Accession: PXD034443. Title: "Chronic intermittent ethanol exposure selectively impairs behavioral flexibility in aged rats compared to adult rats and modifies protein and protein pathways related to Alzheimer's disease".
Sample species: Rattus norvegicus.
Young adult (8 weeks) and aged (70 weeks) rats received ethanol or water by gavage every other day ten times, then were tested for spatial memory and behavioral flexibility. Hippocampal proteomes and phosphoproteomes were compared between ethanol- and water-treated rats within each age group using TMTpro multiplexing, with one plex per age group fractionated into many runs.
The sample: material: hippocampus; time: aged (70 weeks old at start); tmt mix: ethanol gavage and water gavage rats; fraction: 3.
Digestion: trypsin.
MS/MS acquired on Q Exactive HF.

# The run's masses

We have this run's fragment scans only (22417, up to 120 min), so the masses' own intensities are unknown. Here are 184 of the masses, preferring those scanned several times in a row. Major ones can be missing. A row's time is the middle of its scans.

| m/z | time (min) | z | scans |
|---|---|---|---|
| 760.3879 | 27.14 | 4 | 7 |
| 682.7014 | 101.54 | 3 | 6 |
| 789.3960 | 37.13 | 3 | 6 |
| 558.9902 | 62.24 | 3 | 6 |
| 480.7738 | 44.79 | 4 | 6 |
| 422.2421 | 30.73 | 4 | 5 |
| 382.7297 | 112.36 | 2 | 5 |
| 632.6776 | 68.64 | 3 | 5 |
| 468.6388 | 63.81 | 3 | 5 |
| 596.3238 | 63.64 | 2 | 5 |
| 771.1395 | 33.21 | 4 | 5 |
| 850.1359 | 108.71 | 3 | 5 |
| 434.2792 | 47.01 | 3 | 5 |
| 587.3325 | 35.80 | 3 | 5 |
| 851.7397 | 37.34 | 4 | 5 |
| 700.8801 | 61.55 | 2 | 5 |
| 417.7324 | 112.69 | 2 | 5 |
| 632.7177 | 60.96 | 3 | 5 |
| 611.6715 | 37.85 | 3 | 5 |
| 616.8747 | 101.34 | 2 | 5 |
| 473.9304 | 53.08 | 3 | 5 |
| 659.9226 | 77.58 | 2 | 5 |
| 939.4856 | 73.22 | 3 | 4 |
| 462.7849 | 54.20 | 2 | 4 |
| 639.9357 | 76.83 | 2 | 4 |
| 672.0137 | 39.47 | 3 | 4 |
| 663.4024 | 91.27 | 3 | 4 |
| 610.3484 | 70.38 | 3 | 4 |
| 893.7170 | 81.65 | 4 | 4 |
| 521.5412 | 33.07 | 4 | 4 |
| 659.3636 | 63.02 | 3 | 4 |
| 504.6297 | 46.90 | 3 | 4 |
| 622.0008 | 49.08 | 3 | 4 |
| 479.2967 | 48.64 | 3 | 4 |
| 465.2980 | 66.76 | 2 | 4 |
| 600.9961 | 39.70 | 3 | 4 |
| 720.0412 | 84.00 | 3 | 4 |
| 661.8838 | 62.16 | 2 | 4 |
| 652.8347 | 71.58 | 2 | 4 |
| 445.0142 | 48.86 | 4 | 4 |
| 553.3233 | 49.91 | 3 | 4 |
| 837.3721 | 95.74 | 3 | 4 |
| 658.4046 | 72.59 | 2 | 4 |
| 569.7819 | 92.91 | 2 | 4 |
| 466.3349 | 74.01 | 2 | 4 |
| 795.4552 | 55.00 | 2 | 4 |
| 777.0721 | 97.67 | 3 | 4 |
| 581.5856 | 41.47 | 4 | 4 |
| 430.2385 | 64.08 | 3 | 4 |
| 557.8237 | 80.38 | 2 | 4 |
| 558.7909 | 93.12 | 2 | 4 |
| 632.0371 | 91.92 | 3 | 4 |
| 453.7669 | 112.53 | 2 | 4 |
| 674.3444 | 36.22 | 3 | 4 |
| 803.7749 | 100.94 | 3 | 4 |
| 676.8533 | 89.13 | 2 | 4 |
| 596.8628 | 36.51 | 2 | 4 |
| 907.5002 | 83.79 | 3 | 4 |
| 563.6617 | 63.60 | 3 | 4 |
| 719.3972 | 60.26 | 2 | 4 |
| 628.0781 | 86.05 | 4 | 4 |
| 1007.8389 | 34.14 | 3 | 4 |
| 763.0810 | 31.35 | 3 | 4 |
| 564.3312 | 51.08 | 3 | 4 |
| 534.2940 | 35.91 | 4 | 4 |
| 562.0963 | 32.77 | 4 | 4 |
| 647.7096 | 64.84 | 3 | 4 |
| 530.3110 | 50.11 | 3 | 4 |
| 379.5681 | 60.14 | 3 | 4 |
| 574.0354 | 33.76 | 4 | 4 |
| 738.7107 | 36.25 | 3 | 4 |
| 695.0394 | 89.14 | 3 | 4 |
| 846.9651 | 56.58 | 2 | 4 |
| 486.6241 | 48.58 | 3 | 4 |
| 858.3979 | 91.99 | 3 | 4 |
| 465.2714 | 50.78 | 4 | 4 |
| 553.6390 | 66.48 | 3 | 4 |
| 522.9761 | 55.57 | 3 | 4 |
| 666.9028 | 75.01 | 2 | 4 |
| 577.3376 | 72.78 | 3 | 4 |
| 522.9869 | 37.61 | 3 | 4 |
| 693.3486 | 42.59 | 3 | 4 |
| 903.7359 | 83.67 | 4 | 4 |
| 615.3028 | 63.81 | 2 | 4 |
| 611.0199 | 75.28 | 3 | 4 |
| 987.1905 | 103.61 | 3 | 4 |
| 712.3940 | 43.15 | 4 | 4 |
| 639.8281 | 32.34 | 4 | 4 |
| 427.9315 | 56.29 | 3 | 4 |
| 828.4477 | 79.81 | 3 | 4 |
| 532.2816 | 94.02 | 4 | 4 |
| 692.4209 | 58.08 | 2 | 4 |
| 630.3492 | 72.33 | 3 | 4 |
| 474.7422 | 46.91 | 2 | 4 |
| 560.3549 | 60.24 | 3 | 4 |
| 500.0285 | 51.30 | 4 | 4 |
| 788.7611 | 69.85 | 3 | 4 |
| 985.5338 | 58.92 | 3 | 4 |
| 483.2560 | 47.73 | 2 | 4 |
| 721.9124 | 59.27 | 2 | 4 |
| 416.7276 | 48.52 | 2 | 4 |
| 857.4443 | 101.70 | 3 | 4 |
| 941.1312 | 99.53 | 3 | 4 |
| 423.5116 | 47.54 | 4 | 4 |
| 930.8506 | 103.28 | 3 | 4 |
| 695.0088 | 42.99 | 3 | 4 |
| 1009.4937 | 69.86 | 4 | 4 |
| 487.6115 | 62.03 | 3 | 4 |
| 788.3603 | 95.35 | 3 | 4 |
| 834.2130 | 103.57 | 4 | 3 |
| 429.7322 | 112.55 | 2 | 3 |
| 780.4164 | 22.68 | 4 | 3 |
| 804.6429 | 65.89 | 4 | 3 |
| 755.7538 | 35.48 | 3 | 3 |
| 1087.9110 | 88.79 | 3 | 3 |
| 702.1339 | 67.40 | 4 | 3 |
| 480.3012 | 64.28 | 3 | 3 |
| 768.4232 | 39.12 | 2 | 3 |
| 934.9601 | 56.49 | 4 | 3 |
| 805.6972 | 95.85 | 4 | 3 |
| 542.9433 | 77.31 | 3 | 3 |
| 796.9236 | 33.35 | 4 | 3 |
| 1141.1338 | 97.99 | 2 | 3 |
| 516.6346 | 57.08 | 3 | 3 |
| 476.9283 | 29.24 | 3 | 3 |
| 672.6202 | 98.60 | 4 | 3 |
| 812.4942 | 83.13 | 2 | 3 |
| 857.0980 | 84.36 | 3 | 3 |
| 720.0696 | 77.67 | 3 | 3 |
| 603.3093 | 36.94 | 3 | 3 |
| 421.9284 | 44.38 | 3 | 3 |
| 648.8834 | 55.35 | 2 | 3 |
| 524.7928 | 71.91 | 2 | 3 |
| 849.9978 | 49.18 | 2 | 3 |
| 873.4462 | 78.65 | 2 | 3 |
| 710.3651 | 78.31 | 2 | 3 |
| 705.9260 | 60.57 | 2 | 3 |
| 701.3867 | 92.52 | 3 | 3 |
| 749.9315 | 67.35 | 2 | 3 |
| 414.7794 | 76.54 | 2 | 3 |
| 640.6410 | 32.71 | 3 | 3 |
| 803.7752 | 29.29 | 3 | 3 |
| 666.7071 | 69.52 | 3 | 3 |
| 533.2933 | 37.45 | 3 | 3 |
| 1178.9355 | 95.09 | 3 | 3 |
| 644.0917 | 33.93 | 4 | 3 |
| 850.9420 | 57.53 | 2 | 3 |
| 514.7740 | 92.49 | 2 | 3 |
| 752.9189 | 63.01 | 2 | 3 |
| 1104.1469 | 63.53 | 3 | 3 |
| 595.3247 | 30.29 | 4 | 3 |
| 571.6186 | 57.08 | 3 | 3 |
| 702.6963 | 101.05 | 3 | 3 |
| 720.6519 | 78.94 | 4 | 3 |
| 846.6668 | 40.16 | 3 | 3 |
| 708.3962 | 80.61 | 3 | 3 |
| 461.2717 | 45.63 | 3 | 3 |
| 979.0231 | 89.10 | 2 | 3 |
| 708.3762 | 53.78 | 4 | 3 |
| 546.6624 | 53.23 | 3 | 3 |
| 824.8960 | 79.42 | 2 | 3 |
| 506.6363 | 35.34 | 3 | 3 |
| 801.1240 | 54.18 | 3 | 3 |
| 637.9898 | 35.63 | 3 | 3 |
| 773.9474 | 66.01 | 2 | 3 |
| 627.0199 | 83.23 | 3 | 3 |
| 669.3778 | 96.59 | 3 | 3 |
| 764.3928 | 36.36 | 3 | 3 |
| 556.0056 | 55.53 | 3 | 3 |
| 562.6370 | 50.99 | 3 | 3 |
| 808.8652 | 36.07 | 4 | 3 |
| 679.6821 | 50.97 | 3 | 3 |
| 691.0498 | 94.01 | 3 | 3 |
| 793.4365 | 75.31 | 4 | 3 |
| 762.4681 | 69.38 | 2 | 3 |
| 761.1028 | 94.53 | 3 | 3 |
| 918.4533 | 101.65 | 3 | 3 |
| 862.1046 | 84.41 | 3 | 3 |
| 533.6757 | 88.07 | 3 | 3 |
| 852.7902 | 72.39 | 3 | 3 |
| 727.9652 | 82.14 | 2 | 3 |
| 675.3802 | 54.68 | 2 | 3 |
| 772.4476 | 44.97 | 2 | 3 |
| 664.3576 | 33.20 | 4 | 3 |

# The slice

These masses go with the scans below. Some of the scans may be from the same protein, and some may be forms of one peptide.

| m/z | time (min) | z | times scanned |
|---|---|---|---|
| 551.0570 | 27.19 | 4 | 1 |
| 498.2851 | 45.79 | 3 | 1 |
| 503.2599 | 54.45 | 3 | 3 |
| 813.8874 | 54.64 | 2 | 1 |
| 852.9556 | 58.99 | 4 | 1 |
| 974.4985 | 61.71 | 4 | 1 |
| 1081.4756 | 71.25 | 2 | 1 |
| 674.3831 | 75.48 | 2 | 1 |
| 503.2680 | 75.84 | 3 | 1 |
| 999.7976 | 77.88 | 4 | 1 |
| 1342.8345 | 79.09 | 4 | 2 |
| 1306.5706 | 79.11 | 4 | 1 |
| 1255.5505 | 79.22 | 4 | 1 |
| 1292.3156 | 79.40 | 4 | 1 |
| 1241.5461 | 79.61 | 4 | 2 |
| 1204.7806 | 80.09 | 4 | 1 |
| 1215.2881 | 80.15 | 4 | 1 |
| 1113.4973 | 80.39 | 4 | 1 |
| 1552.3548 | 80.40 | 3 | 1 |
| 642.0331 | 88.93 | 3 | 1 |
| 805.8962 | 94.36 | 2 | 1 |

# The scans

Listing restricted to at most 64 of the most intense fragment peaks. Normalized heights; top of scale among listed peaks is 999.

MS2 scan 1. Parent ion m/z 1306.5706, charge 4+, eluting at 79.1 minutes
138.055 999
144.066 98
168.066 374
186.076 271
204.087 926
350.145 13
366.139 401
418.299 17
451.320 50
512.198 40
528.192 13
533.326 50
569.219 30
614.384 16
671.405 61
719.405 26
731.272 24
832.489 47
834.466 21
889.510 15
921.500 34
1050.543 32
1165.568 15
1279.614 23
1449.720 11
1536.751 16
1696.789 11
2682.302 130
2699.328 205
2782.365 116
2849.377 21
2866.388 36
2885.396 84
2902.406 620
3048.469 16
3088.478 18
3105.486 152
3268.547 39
Ion assignments:
  451.32 y1 +K(tmtpro)
  614.38 y2 +Y
  671.41 y3 +G
  834.47 y4 +Y
  921.50 y5 +S
  1050.54 y6 +E
  1165.57 y7 +D
  1279.61 y8 +N
  1449.72 y10 +GL
  1536.75 y11 +S
  1696.79 y12 +C(cam)
  418.30 b1 +(tmtpro)-L
  533.33 b2 +D
  719.41 b3 +W
  832.49 b4 +L
  889.51 b5 +G
  138.06 HexNAc fragment oxonium
  144.07 HexNAc fragment oxonium
  168.07 HexNAc-2H2O oxonium
  186.08 HexNAc-H2O oxonium
  204.09 HexNAc oxonium
  366.14 HexHexNAc oxonium
  512.20 HexHexNAcFuc oxonium
  528.19 Hex2HexNAc oxonium
  2699.33 Y0
  2902.41 Y1
  3048.47 Y1+Fuc
  3105.49 Y2
First choice: (tmtpro)-LDWLGNC(cam)SGLNDESYGYK(tmtpro) with an N-glycan of about 2524 Da, composition not settled 0.90

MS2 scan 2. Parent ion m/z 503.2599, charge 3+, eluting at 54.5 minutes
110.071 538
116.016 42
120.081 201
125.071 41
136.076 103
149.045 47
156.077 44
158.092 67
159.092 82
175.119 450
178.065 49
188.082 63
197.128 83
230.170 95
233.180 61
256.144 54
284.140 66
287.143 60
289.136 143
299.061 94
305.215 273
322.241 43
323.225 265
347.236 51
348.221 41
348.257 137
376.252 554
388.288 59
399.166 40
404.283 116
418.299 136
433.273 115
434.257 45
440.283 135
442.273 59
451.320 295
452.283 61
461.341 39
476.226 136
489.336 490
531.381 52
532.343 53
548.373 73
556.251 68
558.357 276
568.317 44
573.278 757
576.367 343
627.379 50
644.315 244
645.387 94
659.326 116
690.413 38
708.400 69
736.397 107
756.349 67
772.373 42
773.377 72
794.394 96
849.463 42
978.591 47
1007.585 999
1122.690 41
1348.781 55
Ion assignments:
  175.12 y1 +R
  476.23 y3 +WD
  573.28 y4 +P
  287.14 y4(2+)
  644.32 y5 +A
  772.37 y6 +Q
  376.25 b1 +(tmtpro)-A
  489.34 b2 +L
  576.37 b3 +S
  736.40 b4 +C(cam)
  158.09 y1-NH3
  556.25 y4-NH3
  558.36 b3-H2O
  348.26 a1
  461.34 a2
  548.37 a3
  708.40 a4
  256.14 PW-CO internal
  284.14 PW internal
  399.17 PWD internal
  159.09 imm. W
  305.22 whole tag
First choice: (tmtpro)-ALSC(cam)QAPWDR 0.99

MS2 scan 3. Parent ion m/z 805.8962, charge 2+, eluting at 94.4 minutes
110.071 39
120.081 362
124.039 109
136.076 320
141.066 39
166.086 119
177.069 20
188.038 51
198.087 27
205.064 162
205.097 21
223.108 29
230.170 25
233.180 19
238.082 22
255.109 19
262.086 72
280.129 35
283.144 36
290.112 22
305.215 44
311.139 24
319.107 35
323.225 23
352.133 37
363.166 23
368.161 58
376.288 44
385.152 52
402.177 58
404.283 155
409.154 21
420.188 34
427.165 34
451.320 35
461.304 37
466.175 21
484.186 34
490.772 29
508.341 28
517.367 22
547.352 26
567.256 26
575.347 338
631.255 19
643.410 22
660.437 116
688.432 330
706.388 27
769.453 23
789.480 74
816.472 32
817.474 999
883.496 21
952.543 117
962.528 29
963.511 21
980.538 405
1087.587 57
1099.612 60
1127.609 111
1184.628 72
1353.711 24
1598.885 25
Ion assignments:
  166.09 y1 +F
  223.11 y2 +G
  280.13 y3 +G
  427.17 y4 +M(ox)
  484.19 y5 +G
  631.26 y6 +F
  404.28 b1 +(tmtpro)-V
  461.30 b2 +G
  575.35 b3 +N
  688.43 b4 +I
  817.47 b5 +E
  980.54 b6 +Y
  1127.61 b7 +F
  1184.63 b8 +G
  205.10 y2-H2O
  363.17 y4-CH4SO
  409.15 y4-H2O
  420.19 y5-CH4SO
  567.26 y6-CH4SO
  962.53 b6-H2O
  963.51 b6-NH3
  376.29 a1
  547.35 a3
  660.44 a4
  789.48 a5
  952.54 a6
  1099.61 a7
  177.07 GM(ox)-CO internal
  205.06 GM(ox) internal
  262.09 GM(ox)G internal
  283.14 YF-CO internal
  311.14 YF internal
  319.11 GM(ox)GG internal
  352.13 FGM(ox) internal
  368.16 YFG internal
  120.08 imm. F
  136.08 imm. Y
  305.22 whole tag
First choice: (tmtpro)-VGNIEYFGM(ox)GGF 0.99

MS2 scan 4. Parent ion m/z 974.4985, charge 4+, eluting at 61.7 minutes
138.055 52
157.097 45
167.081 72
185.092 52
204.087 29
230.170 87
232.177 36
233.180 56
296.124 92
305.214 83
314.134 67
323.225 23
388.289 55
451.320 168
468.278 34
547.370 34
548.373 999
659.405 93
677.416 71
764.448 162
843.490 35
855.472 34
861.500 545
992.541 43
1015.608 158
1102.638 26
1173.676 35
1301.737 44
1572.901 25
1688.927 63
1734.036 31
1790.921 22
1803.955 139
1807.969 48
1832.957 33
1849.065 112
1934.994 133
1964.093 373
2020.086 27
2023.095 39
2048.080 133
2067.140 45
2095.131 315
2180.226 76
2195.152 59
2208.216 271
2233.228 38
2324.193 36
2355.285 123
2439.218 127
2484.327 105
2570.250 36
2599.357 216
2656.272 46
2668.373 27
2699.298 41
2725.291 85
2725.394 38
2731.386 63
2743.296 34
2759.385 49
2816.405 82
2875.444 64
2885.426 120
Ion assignments:
  451.32 y1 +K(tmtpro)
  548.37 y2 +P
  677.42 y3 +E
  764.45 y4 +S
  861.50 y5 +P
  992.54 y6 +M
  468.28 b1 +(tmtpro)-Y
  1015.61 b3 +K(tmtpro)D
  1102.64 b4 +S
  1173.68 b5 +A
  1301.74 b6 +Q
  1734.04 b7 +K(tmtpro)
  1849.07 b8 +D
  1964.09 b9 +D
  2095.13 b10 +M
  2208.22 b11 +I
  2355.29 b12 +F
  2484.33 b13 +E
  2599.36 b14 +D
  2759.39 b15 +C(cam)
  2816.41 b16 +G
  659.41 y3-H2O
  843.49 y5-H2O
  2885.43 b17-H2O
  2067.14 a10
  2180.23 a11
  2731.39 a15
  157.10 PS-CO internal
  167.08 PS-H2O internal
  185.09 PS internal
  296.12 PSE-H2O internal
  314.13 PSE internal
  305.21 whole tag
First choice: (tmtpro)-YK(tmtpro)DSAQK(tmtpro)DDMIFEDC(cam)GSMPSEPK(tmtpro) 0.99

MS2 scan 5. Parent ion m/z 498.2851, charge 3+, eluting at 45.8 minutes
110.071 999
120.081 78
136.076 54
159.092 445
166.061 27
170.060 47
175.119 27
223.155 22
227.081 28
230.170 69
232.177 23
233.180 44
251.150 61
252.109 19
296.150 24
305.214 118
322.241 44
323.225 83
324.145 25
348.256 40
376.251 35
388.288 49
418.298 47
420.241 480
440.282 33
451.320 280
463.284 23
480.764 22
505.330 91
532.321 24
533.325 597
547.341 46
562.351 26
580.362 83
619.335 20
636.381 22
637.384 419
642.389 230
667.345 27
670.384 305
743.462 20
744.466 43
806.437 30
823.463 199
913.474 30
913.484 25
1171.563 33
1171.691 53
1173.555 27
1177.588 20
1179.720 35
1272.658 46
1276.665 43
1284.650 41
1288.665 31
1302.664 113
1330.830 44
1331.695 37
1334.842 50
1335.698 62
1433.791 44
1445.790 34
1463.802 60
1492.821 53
Ion assignments:
  451.32 y1 +K(tmtpro)
  580.36 y2 +E
  637.38 y3 +G
  823.46 y4 +W
  480.76 y5(2+) +H
  420.24 b1 +(tmtpro)-N(deam)
  533.33 b2 +L
  670.38 b3 +H
  913.48 b5 +WG
  562.35 y2-H2O
  806.44 y4-NH3
  505.33 a2
  642.39 a3
  223.16 LH-CO internal
  251.15 LH internal
  296.15 HW-CO internal
  324.15 HW internal
  110.07 imm. H
  159.09 imm. W
  305.21 whole tag
First choice: (tmtpro)-N(deam)LHWGEK(tmtpro) 0.99

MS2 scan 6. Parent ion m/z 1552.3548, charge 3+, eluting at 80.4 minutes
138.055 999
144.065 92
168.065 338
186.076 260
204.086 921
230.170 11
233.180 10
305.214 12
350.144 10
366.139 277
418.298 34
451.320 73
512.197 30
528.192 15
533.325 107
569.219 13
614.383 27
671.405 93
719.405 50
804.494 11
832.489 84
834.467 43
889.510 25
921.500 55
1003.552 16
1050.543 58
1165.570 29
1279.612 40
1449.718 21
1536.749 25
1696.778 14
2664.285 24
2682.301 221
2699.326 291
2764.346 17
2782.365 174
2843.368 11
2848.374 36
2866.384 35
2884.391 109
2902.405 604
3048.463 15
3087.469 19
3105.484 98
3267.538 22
Ion assignments:
  451.32 y1 +K(tmtpro)
  614.38 y2 +Y
  671.41 y3 +G
  834.47 y4 +Y
  921.50 y5 +S
  1050.54 y6 +E
  1165.57 y7 +D
  1279.61 y8 +N
  1449.72 y10 +GL
  1536.75 y11 +S
  1696.78 y12 +C(cam)
  418.30 b1 +(tmtpro)-L
  533.33 b2 +D
  719.41 b3 +W
  832.49 b4 +L
  889.51 b5 +G
  1003.55 b6 +N
  804.49 a4
  138.06 HexNAc fragment oxonium
  144.07 HexNAc fragment oxonium
  168.07 HexNAc-2H2O oxonium
  186.08 HexNAc-H2O oxonium
  204.09 HexNAc oxonium
  366.14 HexHexNAc oxonium
  512.20 HexHexNAcFuc oxonium
  528.19 Hex2HexNAc oxonium
  2699.33 Y0
  2902.41 Y1
  3048.46 Y1+Fuc
  3105.48 Y2
  3267.54 Y3
  305.21 whole tag
First choice: (tmtpro)-LDWLGNC(cam)SGLNDESYGYK(tmtpro) plus an N-glycan near 1956 Da; its composition is open 0.90

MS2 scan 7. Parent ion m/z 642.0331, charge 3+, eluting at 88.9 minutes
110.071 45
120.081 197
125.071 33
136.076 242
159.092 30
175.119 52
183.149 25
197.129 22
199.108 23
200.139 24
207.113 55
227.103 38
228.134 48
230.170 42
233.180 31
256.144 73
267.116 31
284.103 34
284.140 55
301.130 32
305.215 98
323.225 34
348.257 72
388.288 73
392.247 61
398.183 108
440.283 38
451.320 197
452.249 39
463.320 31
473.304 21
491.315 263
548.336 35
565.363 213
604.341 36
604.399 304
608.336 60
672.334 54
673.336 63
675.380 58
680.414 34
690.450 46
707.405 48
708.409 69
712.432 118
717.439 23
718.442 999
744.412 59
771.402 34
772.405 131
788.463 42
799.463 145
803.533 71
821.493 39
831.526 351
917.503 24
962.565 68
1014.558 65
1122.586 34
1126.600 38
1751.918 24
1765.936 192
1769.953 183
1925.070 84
Ion assignments:
  451.32 y1 +K(tmtpro)
  565.36 y2 +N
  712.43 y3 +F
  799.46 y4 +S
  392.25 b1 +(tmtpro)-S
  491.32 b2 +V
  604.40 b3 +I
  718.44 b4 +N
  831.53 b5 +I
  962.57 b6 +M
  548.34 y2-NH3
  473.30 b2-H2O
  463.32 a2
  690.45 a4
  803.53 a5
  200.14 IN-CO internal
  228.13 IN internal
  120.08 imm. F
  136.08 imm. Y
  305.22 whole tag
First choice: (tmtpro)-SVINIMYSFNK(tmtpro) 0.99

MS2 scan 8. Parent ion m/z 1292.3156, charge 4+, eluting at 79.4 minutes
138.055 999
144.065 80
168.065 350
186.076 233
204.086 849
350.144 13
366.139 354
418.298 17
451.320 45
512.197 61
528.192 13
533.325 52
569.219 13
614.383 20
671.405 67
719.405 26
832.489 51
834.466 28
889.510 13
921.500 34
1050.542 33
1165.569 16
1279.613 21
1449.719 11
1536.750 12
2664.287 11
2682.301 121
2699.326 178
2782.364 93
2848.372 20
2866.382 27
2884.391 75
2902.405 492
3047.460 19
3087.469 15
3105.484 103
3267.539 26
Ion assignments:
  451.32 y1 +K(tmtpro)
  614.38 y2 +Y
  671.41 y3 +G
  834.47 y4 +Y
  921.50 y5 +S
  1050.54 y6 +E
  1165.57 y7 +D
  1279.61 y8 +N
  1449.72 y10 +GL
  1536.75 y11 +S
  418.30 b1 +(tmtpro)-L
  533.33 b2 +D
  719.41 b3 +W
  832.49 b4 +L
  889.51 b5 +G
  138.06 HexNAc fragment oxonium
  144.07 HexNAc fragment oxonium
  168.07 HexNAc-2H2O oxonium
  186.08 HexNAc-H2O oxonium
  204.09 HexNAc oxonium
  366.14 HexHexNAc oxonium
  512.20 HexHexNAcFuc oxonium
  528.19 Hex2HexNAc oxonium
  2699.33 Y0
  2902.41 Y1
  3105.48 Y2
  3267.54 Y3
First choice: (tmtpro)-LDWLGNC(cam)SGLNDESYGYK(tmtpro) carrying about 2467 Da of N-glycan of unsettled composition 0.90

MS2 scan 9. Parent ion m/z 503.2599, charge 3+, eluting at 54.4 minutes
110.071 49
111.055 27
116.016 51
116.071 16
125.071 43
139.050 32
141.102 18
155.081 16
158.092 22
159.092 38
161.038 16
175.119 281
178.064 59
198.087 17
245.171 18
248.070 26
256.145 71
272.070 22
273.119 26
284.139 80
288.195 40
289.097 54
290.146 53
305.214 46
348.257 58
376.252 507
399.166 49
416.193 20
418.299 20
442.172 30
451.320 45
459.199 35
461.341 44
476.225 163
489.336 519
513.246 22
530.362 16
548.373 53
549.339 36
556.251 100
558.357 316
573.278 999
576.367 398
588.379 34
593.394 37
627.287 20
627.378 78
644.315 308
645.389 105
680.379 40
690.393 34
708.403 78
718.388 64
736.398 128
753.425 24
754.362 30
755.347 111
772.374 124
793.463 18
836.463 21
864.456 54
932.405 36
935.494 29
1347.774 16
Same precursor as scan 2 and at about the same time. Shared peaks include scan 2's b2, b3, b4, y1, y3, y4, y5 and y6.
Ion assignments:
  175.12 y1 +R
  290.15 y2 +D
  476.23 y3 +W
  573.28 y4 +P
  644.32 y5 +A
  772.37 y6 +Q
  932.41 y7 +C(cam)
  376.25 b1 +(tmtpro)-A
  489.34 b2 +L
  576.37 b3 +S
  736.40 b4 +C(cam)
  864.46 b5 +Q
  935.49 b6 +A
  158.09 y1-NH3
  273.12 y2-NH3
  459.20 y3-NH3
  556.25 y4-NH3
  627.29 y5-NH3
  754.36 y6-H2O
  755.35 y6-NH3
  558.36 b3-H2O
  718.39 b4-H2O
  348.26 a1
  461.34 a2
  548.37 a3
  708.40 a4
  836.46 a5
  248.07 SC(cam) internal
  256.15 PW-CO internal
  284.14 PW internal
  289.10 C(cam)Q internal
  399.17 PWD internal
  159.09 imm. W
  305.21 whole tag
First choice: (tmtpro)-ALSC(cam)QAPWDR 0.99

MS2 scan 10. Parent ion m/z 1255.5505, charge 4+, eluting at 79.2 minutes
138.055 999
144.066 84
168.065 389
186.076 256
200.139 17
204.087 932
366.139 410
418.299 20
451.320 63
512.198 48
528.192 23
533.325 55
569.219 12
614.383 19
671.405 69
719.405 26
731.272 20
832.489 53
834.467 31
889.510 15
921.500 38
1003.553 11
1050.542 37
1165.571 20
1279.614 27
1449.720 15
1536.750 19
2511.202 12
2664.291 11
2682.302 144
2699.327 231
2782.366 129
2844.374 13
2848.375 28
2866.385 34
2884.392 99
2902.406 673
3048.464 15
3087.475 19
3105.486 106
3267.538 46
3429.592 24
Ion assignments:
  451.32 y1 +K(tmtpro)
  614.38 y2 +Y
  671.41 y3 +G
  834.47 y4 +Y
  921.50 y5 +S
  1050.54 y6 +E
  1165.57 y7 +D
  1279.61 y8 +N
  1449.72 y10 +GL
  1536.75 y11 +S
  418.30 b1 +(tmtpro)-L
  533.33 b2 +D
  719.41 b3 +W
  832.49 b4 +L
  889.51 b5 +G
  1003.55 b6 +N
  138.06 HexNAc fragment oxonium
  144.07 HexNAc fragment oxonium
  168.07 HexNAc-2H2O oxonium
  186.08 HexNAc-H2O oxonium
  204.09 HexNAc oxonium
  366.14 HexHexNAc oxonium
  528.19 Hex2HexNAc oxonium
  2699.33 Y0
  2902.41 Y1
  3105.49 Y2
  3267.54 Y3
  3429.59 Y4
First choice: (tmtpro)-LDWLGNC(cam)SGLNDESYGYK(tmtpro) carrying about 2320 Da of N-glycan of unsettled composition 0.90

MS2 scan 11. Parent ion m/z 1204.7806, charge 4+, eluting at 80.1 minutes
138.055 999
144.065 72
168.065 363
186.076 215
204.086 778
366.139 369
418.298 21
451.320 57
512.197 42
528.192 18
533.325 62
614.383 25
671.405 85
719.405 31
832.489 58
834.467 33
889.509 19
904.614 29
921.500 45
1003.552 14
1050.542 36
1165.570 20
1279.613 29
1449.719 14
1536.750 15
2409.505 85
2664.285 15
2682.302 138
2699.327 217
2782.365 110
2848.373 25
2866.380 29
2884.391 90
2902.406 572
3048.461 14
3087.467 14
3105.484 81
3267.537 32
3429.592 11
Ion assignments:
  451.32 y1 +K(tmtpro)
  614.38 y2 +Y
  671.41 y3 +G
  834.47 y4 +Y
  921.50 y5 +S
  1050.54 y6 +E
  1165.57 y7 +D
  1279.61 y8 +N
  1449.72 y10 +GL
  1536.75 y11 +S
  418.30 b1 +(tmtpro)-L
  533.33 b2 +D
  719.41 b3 +W
  832.49 b4 +L
  889.51 b5 +G
  1003.55 b6 +N
  138.06 HexNAc fragment oxonium
  144.07 HexNAc fragment oxonium
  168.07 HexNAc-2H2O oxonium
  186.08 HexNAc-H2O oxonium
  204.09 HexNAc oxonium
  366.14 HexHexNAc oxonium
  528.19 Hex2HexNAc oxonium
  2699.33 Y0
  2902.41 Y1
  3105.48 Y2
  3267.54 Y3
  3429.59 Y4
First choice: (tmtpro)-LDWLGNC(cam)SGLNDESYGYK(tmtpro) plus an N-glycan near 2117 Da; its composition is open 0.90

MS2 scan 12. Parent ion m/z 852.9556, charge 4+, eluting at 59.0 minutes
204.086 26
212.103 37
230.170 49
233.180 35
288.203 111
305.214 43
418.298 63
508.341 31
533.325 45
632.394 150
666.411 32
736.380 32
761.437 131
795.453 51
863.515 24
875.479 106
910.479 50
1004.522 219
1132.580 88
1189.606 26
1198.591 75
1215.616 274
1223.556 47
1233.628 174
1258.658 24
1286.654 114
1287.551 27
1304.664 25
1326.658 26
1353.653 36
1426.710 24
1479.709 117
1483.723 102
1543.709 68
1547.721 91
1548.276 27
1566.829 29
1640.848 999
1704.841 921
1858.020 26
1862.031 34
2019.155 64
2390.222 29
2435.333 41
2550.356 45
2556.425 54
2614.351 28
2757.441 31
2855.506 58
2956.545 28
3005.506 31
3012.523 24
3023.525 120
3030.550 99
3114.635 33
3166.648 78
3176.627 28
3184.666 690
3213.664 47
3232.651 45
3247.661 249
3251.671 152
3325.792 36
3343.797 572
Ion assignments:
  508.34 y2 +GK(tmtpro)
  666.41 y4 +SA
  795.45 y5 +E
  910.48 y6 +D
  2019.16 y10
  2757.44 y16
  2614.35 b14
  1326.66 b9-CH4SO
  2435.33 b13-CH4SO
  2550.36 b14-CH4SO
  305.21 whole tag
First choice: (tmtpro)-M(ox)TVAFEFEDK(tmtpro)K(tmtpro)EDDESAGK(tmtpro) 0.90

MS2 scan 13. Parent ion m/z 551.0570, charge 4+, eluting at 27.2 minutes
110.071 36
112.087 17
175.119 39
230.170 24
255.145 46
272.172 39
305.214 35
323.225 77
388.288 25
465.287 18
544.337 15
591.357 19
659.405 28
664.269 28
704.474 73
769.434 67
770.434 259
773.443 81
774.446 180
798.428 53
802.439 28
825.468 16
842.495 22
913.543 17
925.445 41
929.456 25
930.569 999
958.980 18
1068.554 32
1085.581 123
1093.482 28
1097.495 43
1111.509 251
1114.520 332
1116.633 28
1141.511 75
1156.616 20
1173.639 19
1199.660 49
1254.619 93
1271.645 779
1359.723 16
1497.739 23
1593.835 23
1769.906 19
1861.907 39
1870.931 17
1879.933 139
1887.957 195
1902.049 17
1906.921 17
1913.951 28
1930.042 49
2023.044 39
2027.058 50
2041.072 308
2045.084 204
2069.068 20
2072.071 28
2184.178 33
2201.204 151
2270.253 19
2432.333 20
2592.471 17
Ion assignments:
  175.12 y1 +R
  272.17 y2 +P
  704.47 y3 +K(tmtpro)
  930.57 y5 +PE
  1116.63 y7 +AD
  1359.72 y9 +QD
  1593.84 y11 +PH
  842.50 b4
  1085.58 b6 +QD
  1156.62 b7 +A
  1271.65 b8 +D
  1497.74 b10 +PE
  1930.04 b11 +K(tmtpro)
  255.15 y2-NH3
  913.54 y5-NH3
  591.36 b2-NH3
  825.47 b4-NH3
  1068.55 b6-NH3
  1254.62 b8-NH3
  1902.05 a11
  2201.20 precursor
  659.41 PEK(tmtpro) internal
  664.27 PHQDAD internal
  110.07 imm. H
  112.09 imm. R-NH3
  305.21 whole tag
First choice: (tmtpro)-FRPHQDADPEK(tmtpro)PR 0.99

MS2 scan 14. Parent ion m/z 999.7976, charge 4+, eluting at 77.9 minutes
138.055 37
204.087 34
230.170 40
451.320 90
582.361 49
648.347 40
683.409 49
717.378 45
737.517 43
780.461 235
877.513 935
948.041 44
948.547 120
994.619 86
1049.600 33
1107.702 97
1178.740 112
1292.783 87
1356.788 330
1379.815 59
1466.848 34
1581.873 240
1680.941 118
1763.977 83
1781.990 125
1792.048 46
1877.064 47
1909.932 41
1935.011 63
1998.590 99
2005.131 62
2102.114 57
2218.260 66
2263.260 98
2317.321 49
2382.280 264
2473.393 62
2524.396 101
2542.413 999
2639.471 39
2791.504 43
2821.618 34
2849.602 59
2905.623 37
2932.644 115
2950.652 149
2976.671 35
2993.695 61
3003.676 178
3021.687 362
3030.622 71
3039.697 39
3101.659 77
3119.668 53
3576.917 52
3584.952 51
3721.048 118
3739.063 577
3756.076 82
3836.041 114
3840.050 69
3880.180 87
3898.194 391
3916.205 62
Ion assignments:
  451.32 y1 +K(tmtpro)
  582.36 y2 +M
  683.41 y3 +T
  780.46 y4 +P
  877.51 y5 +P
  948.55 y6 +A
  1049.60 y7 +T
  1356.79 y10 +PPL
  2102.11 y16
  737.52 b1 +(tmtpro)-K(tmtpro)
  994.62 b3 +QE
  1107.70 b4 +L
  1178.74 b5 +A
  1292.78 b6 +N
  1379.82 b7 +S
  1466.85 b8 +S
  1581.87 b9 +D
  1680.94 b10 +V
  1781.99 b11 +T
  948.04 b12(2+) +L
  2263.26 b15 +PDR
  2473.39 b17 +PL
  3119.67 b23
  1792.05 y14-H3PO4
  2218.26 y18-H3PO4
  2317.32 y19-H3PO4
  2791.50 y24-H3PO4
  1763.98 b11-H2O
  1877.06 b12-H2O
  2542.41 b18-H3PO4
  2639.47 b19-H3PO4
  2849.60 b21-H3PO4
  2950.65 b22-H3PO4
  3030.62 b22-H2O
  3021.69 b23-H3PO4
  3101.66 b23-H2O
  1998.59 precursor(2+)
First choice: (tmtpro)-K(tmtpro)QELANSSDVTLPDRPLS(ph)PPLTAPPTMK(tmtpro) 0.98

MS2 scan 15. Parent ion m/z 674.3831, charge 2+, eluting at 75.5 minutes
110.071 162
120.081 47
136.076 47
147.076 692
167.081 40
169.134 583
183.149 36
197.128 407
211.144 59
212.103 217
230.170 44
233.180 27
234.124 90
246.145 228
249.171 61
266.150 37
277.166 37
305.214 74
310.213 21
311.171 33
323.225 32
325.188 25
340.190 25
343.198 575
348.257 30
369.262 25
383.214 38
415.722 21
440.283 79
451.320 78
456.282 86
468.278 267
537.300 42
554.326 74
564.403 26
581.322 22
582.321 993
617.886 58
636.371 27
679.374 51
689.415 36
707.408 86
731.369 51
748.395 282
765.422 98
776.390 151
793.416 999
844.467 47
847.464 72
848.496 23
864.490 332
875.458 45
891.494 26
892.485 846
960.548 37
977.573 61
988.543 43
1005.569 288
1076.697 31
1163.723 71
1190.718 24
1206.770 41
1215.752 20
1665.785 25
Ion assignments:
  147.08 y1 +Q
  246.15 y2 +V
  343.20 y3 +P
  456.28 y4 +L
  468.28 b1 +(tmtpro)-Y
  582.32 b2 +N
  679.37 b3 +P
  793.42 b4 +N
  892.49 b5 +V
  1005.57 b6 +L
  325.19 y3-H2O
  776.39 b4-NH3
  875.46 b5-NH3
  988.54 b6-NH3
  440.28 a1
  554.33 a2
  765.42 a4
  864.49 a5
  977.57 a6
  169.13 PV-CO internal
  183.15 LP-CO internal
  197.13 PV internal
  211.14 LP internal
  212.10 NP internal
  310.21 VLP internal
  311.17 PNV internal
  136.08 imm. Y
  305.21 whole tag
First choice: (tmtpro)-YNPNVLPVQ 0.99

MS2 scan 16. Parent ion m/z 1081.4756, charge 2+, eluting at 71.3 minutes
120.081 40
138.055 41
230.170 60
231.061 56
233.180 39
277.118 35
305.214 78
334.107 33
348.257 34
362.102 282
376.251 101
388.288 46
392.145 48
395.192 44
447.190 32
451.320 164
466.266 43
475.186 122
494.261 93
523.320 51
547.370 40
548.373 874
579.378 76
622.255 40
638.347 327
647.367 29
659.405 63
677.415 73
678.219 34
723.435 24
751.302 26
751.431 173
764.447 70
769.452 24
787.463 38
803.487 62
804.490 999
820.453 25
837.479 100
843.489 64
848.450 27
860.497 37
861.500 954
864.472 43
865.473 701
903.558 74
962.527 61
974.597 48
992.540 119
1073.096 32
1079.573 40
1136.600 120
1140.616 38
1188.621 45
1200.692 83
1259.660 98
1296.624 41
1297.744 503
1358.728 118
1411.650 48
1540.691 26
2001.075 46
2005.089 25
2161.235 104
Against scan 4, this peptide measures about 1733.03 Da lighter. Shared peaks include scan 4's y1, y2, y3, y4, y5 and y6. Moved by the same mass: that scan's b9 to 231.06 (b2 here), b10 to 362.10 (b3 here), b11 to 475.19 (b4 here), b12 to 622.26 (b5 here), b13 to 751.30 (b6 here).
Ion assignments:
  451.32 y1 +K(tmtpro)
  548.37 y2 +P
  677.42 y3 +E
  764.45 y4 +S
  861.50 y5 +P
  992.54 y6 +M
  1079.57 y7 +S
  1136.60 y8 +G
  1296.62 y9 +C(cam)
  1411.65 y10 +D
  1540.69 y11 +E
  231.06 b2 +DD
  362.10 b3 +M
  475.19 b4 +I
  622.26 b5 +F
  751.30 b6 +E
  659.41 y3-H2O
  843.49 y5-H2O
  334.11 a3
  447.19 a4
  277.12 FE internal
  392.15 FED internal
  120.08 imm. F
  305.21 whole tag
First choice: DDMIFEDC(cam)GSMPSEPK(tmtpro) 0.99

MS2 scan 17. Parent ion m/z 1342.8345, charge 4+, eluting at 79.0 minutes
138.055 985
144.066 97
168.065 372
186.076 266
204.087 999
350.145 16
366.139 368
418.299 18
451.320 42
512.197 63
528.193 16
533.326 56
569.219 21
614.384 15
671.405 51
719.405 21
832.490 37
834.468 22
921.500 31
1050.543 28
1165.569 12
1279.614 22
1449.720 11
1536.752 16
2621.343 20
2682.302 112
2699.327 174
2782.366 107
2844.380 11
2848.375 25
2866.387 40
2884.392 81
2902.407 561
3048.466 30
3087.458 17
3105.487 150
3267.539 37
Ion assignments:
  451.32 y1 +K(tmtpro)
  614.38 y2 +Y
  671.41 y3 +G
  834.47 y4 +Y
  921.50 y5 +S
  1050.54 y6 +E
  1165.57 y7 +D
  1279.61 y8 +N
  1449.72 y10 +GL
  1536.75 y11 +S
  418.30 b1 +(tmtpro)-L
  533.33 b2 +D
  719.41 b3 +W
  832.49 b4 +L
  138.06 HexNAc fragment oxonium
  144.07 HexNAc fragment oxonium
  168.07 HexNAc-2H2O oxonium
  186.08 HexNAc-H2O oxonium
  204.09 HexNAc oxonium
  366.14 HexHexNAc oxonium
  512.20 HexHexNAcFuc oxonium
  528.19 Hex2HexNAc oxonium
  2699.33 Y0
  2902.41 Y1
  3048.47 Y1+Fuc
  3105.49 Y2
  3267.54 Y3
First choice: (tmtpro)-LDWLGNC(cam)SGLNDESYGYK(tmtpro), glycosylated (about 2669 Da of glycan, composition uncertain) 0.90

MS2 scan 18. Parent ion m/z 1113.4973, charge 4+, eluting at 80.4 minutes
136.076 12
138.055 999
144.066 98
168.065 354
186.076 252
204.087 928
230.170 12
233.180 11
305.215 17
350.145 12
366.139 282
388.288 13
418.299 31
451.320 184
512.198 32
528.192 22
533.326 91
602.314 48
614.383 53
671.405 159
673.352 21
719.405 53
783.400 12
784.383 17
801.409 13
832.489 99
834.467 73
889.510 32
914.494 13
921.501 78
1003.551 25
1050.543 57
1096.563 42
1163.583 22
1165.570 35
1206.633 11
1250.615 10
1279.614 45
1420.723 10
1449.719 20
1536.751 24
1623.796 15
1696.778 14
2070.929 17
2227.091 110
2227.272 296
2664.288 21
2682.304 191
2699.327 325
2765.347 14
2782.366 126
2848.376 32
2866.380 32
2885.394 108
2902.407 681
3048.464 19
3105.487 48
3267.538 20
Ion assignments:
  451.32 y1 +K(tmtpro)
  614.38 y2 +Y
  671.41 y3 +G
  834.47 y4 +Y
  921.50 y5 +S
  1050.54 y6 +E
  1165.57 y7 +D
  1279.61 y8 +N
  1449.72 y10 +GL
  1536.75 y11 +S
  1696.78 y12 +C(cam)
  418.30 b1 +(tmtpro)-L
  533.33 b2 +D
  719.41 b3 +W
  832.49 b4 +L
  889.51 b5 +G
  1003.55 b6 +N
  1163.58 b7 +C(cam)
  1250.62 b8 +S
  1420.72 b10 +GL
  138.06 HexNAc fragment oxonium
  144.07 HexNAc fragment oxonium
  168.07 HexNAc-2H2O oxonium
  186.08 HexNAc-H2O oxonium
  204.09 HexNAc oxonium
  366.14 HexHexNAc oxonium
  528.19 Hex2HexNAc oxonium
  2699.33 Y0
  2902.41 Y1
  3105.49 Y2
  3267.54 Y3
  136.08 imm. Y
  305.22 whole tag
First choice: (tmtpro)-LDWLGNC(cam)SGLNDESYGYK(tmtpro), glycosylated (about 1752 Da of glycan, composition uncertain) 0.90

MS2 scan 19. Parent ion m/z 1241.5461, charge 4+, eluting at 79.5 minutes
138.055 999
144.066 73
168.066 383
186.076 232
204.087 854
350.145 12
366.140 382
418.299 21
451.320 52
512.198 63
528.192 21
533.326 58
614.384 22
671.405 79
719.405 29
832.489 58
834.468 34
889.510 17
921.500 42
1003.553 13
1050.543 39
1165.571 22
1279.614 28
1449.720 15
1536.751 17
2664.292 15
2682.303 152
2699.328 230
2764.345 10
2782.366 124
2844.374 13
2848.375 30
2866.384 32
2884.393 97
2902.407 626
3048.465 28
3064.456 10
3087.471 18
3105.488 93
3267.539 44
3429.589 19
Ion assignments:
  451.32 y1 +K(tmtpro)
  614.38 y2 +Y
  671.41 y3 +G
  834.47 y4 +Y
  921.50 y5 +S
  1050.54 y6 +E
  1165.57 y7 +D
  1279.61 y8 +N
  1449.72 y10 +GL
  1536.75 y11 +S
  418.30 b1 +(tmtpro)-L
  533.33 b2 +D
  719.41 b3 +W
  832.49 b4 +L
  889.51 b5 +G
  1003.55 b6 +N
  138.06 HexNAc fragment oxonium
  144.07 HexNAc fragment oxonium
  168.07 HexNAc-2H2O oxonium
  186.08 HexNAc-H2O oxonium
  204.09 HexNAc oxonium
  366.14 HexHexNAc oxonium
  512.20 HexHexNAcFuc oxonium
  528.19 Hex2HexNAc oxonium
  2699.33 Y0
  2902.41 Y1
  3048.47 Y1+Fuc
  3105.49 Y2
  3267.54 Y3
  3429.59 Y4
First choice: (tmtpro)-LDWLGNC(cam)SGLNDESYGYK(tmtpro) carrying about 2264 Da of N-glycan of unsettled composition 0.90

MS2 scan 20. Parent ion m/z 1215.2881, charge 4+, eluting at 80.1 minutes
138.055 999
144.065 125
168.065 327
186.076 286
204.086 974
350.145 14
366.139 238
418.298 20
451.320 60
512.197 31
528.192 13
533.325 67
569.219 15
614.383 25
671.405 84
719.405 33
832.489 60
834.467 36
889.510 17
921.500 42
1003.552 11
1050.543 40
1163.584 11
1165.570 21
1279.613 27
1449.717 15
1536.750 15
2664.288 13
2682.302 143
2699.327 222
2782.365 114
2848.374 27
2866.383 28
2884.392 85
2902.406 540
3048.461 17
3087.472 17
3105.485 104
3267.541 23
Ion assignments:
  451.32 y1 +K(tmtpro)
  614.38 y2 +Y
  671.41 y3 +G
  834.47 y4 +Y
  921.50 y5 +S
  1050.54 y6 +E
  1165.57 y7 +D
  1279.61 y8 +N
  1449.72 y10 +GL
  1536.75 y11 +S
  418.30 b1 +(tmtpro)-L
  533.33 b2 +D
  719.41 b3 +W
  832.49 b4 +L
  889.51 b5 +G
  1003.55 b6 +N
  1163.58 b7 +C(cam)
  138.06 HexNAc fragment oxonium
  144.07 HexNAc fragment oxonium
  168.07 HexNAc-2H2O oxonium
  186.08 HexNAc-H2O oxonium
  204.09 HexNAc oxonium
  366.14 HexHexNAc oxonium
  512.20 HexHexNAcFuc oxonium
  528.19 Hex2HexNAc oxonium
  2699.33 Y0
  2902.41 Y1
  3048.46 Y1+Fuc
  3105.49 Y2
  3267.54 Y3
First choice: (tmtpro)-LDWLGNC(cam)SGLNDESYGYK(tmtpro) plus an N-glycan near 2159 Da; its composition is open 0.90

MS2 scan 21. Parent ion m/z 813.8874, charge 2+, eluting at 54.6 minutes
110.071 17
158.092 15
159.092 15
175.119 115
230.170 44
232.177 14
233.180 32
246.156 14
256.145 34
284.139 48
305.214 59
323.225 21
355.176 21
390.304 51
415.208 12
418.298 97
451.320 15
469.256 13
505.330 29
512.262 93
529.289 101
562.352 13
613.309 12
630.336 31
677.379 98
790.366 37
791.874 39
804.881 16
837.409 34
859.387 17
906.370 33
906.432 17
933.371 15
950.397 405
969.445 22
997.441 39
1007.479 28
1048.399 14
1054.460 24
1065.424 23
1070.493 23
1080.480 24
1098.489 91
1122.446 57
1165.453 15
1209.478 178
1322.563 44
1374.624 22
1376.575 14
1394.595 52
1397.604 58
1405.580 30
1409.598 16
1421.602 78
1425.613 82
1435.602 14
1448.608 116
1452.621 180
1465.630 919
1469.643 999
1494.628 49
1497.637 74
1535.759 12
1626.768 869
Ion assignments:
  175.12 y1 +R
  246.16 y2 +A
  529.29 y4 +PW
  630.34 y5 +T
  790.37 y6 +C(cam)
  950.40 y7 +C(cam)
  1065.42 y8 +D
  1122.45 y9 +G
  1209.48 y10 +S
  418.30 b1 +(tmtpro)-L
  505.33 b2 +S
  562.35 b3 +G
  677.38 b4 +D
  837.41 b5 +C(cam)
  997.44 b6 +C(cam)
  1098.49 b7 +T
  158.09 y1-NH3
  415.21 y3-NH3
  512.26 y4-NH3
  613.31 y5-NH3
  933.37 y7-NH3
  1048.40 y8-NH3
  1080.48 b7-H2O
  390.30 a1
  969.45 a6
  1070.49 a7
  804.88 precursor-H2O(2+)
  1626.77 precursor
  355.18 PWA internal
  159.09 imm. W
  305.21 whole tag
First choice: (tmtpro)-LSGDC(cam)C(cam)TPWAR 0.99

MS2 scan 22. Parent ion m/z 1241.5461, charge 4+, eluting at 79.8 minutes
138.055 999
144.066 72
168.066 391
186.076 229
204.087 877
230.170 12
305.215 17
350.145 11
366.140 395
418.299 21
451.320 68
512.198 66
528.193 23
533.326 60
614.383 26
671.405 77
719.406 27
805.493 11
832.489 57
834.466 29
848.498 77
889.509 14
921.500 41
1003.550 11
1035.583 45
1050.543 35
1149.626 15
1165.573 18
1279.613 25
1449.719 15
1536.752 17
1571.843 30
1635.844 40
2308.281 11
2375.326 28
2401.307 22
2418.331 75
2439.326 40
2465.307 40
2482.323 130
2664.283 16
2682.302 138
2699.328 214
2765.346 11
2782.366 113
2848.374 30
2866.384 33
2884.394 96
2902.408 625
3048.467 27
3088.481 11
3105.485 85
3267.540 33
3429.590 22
Ion assignments:
  451.32 y1 +K(tmtpro)
  614.38 y2 +Y
  671.41 y3 +G
  834.47 y4 +Y
  921.50 y5 +S
  1050.54 y6 +E
  1165.57 y7 +D
  1279.61 y8 +N
  1449.72 y10 +GL
  1536.75 y11 +S
  418.30 b1 +(tmtpro)-L
  533.33 b2 +D
  719.41 b3 +W
  832.49 b4 +L
  889.51 b5 +G
  1003.55 b6 +N
  138.06 HexNAc fragment oxonium
  144.07 HexNAc fragment oxonium
  168.07 HexNAc-2H2O oxonium
  186.08 HexNAc-H2O oxonium
  204.09 HexNAc oxonium
  366.14 HexHexNAc oxonium
  512.20 HexHexNAcFuc oxonium
  528.19 Hex2HexNAc oxonium
  2699.33 Y0
  2902.41 Y1
  3048.47 Y1+Fuc
  3105.49 Y2
  3267.54 Y3
  3429.59 Y4
  305.22 whole tag
First choice: (tmtpro)-LDWLGNC(cam)SGLNDESYGYK(tmtpro), glycosylated (about 2264 Da of glycan, composition uncertain) 0.90

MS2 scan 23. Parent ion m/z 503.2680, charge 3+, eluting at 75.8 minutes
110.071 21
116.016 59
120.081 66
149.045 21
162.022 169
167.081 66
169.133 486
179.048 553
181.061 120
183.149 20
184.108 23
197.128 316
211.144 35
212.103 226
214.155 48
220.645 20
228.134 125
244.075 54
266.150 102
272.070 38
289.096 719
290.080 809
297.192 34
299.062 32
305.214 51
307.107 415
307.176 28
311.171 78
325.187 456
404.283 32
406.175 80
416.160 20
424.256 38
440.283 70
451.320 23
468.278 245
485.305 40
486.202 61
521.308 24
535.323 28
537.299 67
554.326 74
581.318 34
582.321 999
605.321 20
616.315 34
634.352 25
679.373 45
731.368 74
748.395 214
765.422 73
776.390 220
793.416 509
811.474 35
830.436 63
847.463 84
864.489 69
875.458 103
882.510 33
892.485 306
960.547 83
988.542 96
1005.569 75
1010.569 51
Against scan 15, the neutral mass is about 160.03 Da heavier. Recurring here: scan 15's b1, b2, b3, b4, b5 and b6. Shifted by that mass: that scan's y1 to 307.11 (y2 here), y2 to 406.18 (y3 here), y4 to 616.32 (y5 here).
Ion assignments:
  179.05 y1 +C(cam)
  307.11 y2 +Q
  406.18 y3 +V
  616.32 y5 +LP
  468.28 b1 +(tmtpro)-Y
  582.32 b2 +N
  679.37 b3 +P
  793.42 b4 +N
  892.49 b5 +V
  1005.57 b6 +L
  289.10 y2-H2O
  290.08 y2-NH3
  486.20 y4-NH3
  776.39 b4-NH3
  875.46 b5-NH3
  988.54 b6-NH3
  440.28 a1
  554.33 a2
  765.42 a4
  864.49 a5
  169.13 PV-CO internal
  183.15 LP-CO internal
  184.11 NP-CO internal
  197.13 PV internal
  211.14 LP internal
  212.10 NP internal
  228.13 VQ internal
  311.17 PNV internal
  325.19 PVQ internal
  424.26 PNVL internal
  521.31 PNVLP internal
  305.21 whole tag
First choice: (tmtpro)-YNPNVLPVQC(cam) 0.99

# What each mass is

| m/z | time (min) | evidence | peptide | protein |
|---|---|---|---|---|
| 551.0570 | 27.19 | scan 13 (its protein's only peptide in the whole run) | (tmtpro)-FRPHQDADPEK(tmtpro)PR | Cemip2 (rests on one peptide) |
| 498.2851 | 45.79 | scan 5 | (tmtpro)-N(deam)LHWGEK(tmtpro) | Slc25a46 |
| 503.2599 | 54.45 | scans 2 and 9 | (tmtpro)-ALSC(cam)QAPWDR | Lrrc7 |
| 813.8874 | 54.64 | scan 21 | (tmtpro)-LSGDC(cam)C(cam)TPWAR | Lrrc7 |
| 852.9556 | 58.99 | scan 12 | (tmtpro)-M(ox)TVAFEFEDK(tmtpro)K(tmtpro)EDDESAGK(tmtpro) | Lrrc7 |
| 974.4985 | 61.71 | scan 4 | (tmtpro)-YK(tmtpro)DSAQK(tmtpro)DDMIFEDC(cam)GSMPSEPK(tmtpro) | Atp1b1 |
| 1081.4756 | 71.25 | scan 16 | DDMIFEDC(cam)GSMPSEPK(tmtpro) | Atp1b1 |
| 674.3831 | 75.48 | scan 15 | (tmtpro)-YNPNVLPVQ | Atp1b1 |
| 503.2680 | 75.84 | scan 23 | (tmtpro)-YNPNVLPVQC(cam) | Atp1b1 |
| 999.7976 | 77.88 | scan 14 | (tmtpro)-K(tmtpro)QELANSSDVTLPDRPLS(ph)PPLTAPPTMK(tmtpro) | Rap1gap2 |
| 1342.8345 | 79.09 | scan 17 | (tmtpro)-LDWLGNC(cam)SGLNDESYGYK(tmtpro), glycosylated (about 2669 Da of glycan, composition uncertain) | Atp1b1 |
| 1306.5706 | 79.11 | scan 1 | (tmtpro)-LDWLGNC(cam)SGLNDESYGYK(tmtpro) with an N-glycan of about 2524 Da, composition not settled | Atp1b1 |
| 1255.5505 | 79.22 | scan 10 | (tmtpro)-LDWLGNC(cam)SGLNDESYGYK(tmtpro) with an N-glycan of about 2320 Da, composition not settled | Atp1b1 |
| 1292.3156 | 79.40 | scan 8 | (tmtpro)-LDWLGNC(cam)SGLNDESYGYK(tmtpro) plus an N-glycan near 2467 Da; its composition is open | Atp1b1 |
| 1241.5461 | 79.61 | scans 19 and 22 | (tmtpro)-LDWLGNC(cam)SGLNDESYGYK(tmtpro) with an N-glycan of about 2264 Da, composition not settled | Atp1b1 |
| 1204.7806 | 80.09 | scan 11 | (tmtpro)-LDWLGNC(cam)SGLNDESYGYK(tmtpro), glycosylated (about 2117 Da of glycan, composition uncertain) | Atp1b1 |
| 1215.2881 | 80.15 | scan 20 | (tmtpro)-LDWLGNC(cam)SGLNDESYGYK(tmtpro) with an N-glycan of about 2159 Da, composition not settled | Atp1b1 |
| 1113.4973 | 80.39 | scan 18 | (tmtpro)-LDWLGNC(cam)SGLNDESYGYK(tmtpro) with an N-glycan of about 1752 Da, composition not settled | Atp1b1 |
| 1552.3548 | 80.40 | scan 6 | (tmtpro)-LDWLGNC(cam)SGLNDESYGYK(tmtpro) carrying about 1956 Da of N-glycan of unsettled composition | Atp1b1 |
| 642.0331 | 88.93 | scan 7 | (tmtpro)-SVINIMYSFNK(tmtpro) | Slc25a46 |
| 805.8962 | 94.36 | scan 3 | (tmtpro)-VGNIEYFGM(ox)GGF | Atp1b1 |

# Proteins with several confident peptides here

- Scans 1, 3, 4, 6, 8, 10, 11, 15, 16, 17, 18, 19, 20, 22 and 23: 6 peptides of Sodium/potassium-transporting ATPase subunit beta-1 (Atp1b1, P07340). These scans cover residues 112-134, 153-170, 205-214 and 225-236 of its 304 residues.
- Scans 2, 9, 12 and 21: 3 peptides of Leucine-rich repeat-containing protein 7 (Lrrc7, P70587). These scans cover residues 457-475, 478-487 and 499-509 of its 1490 residues.
- Scans 5 and 7: 2 peptides of Mitochondrial outer membrane protein SLC25A46 (Slc25a46, Q5EB62). These scans cover residues 54-60 and 142-152 of its 418 residues.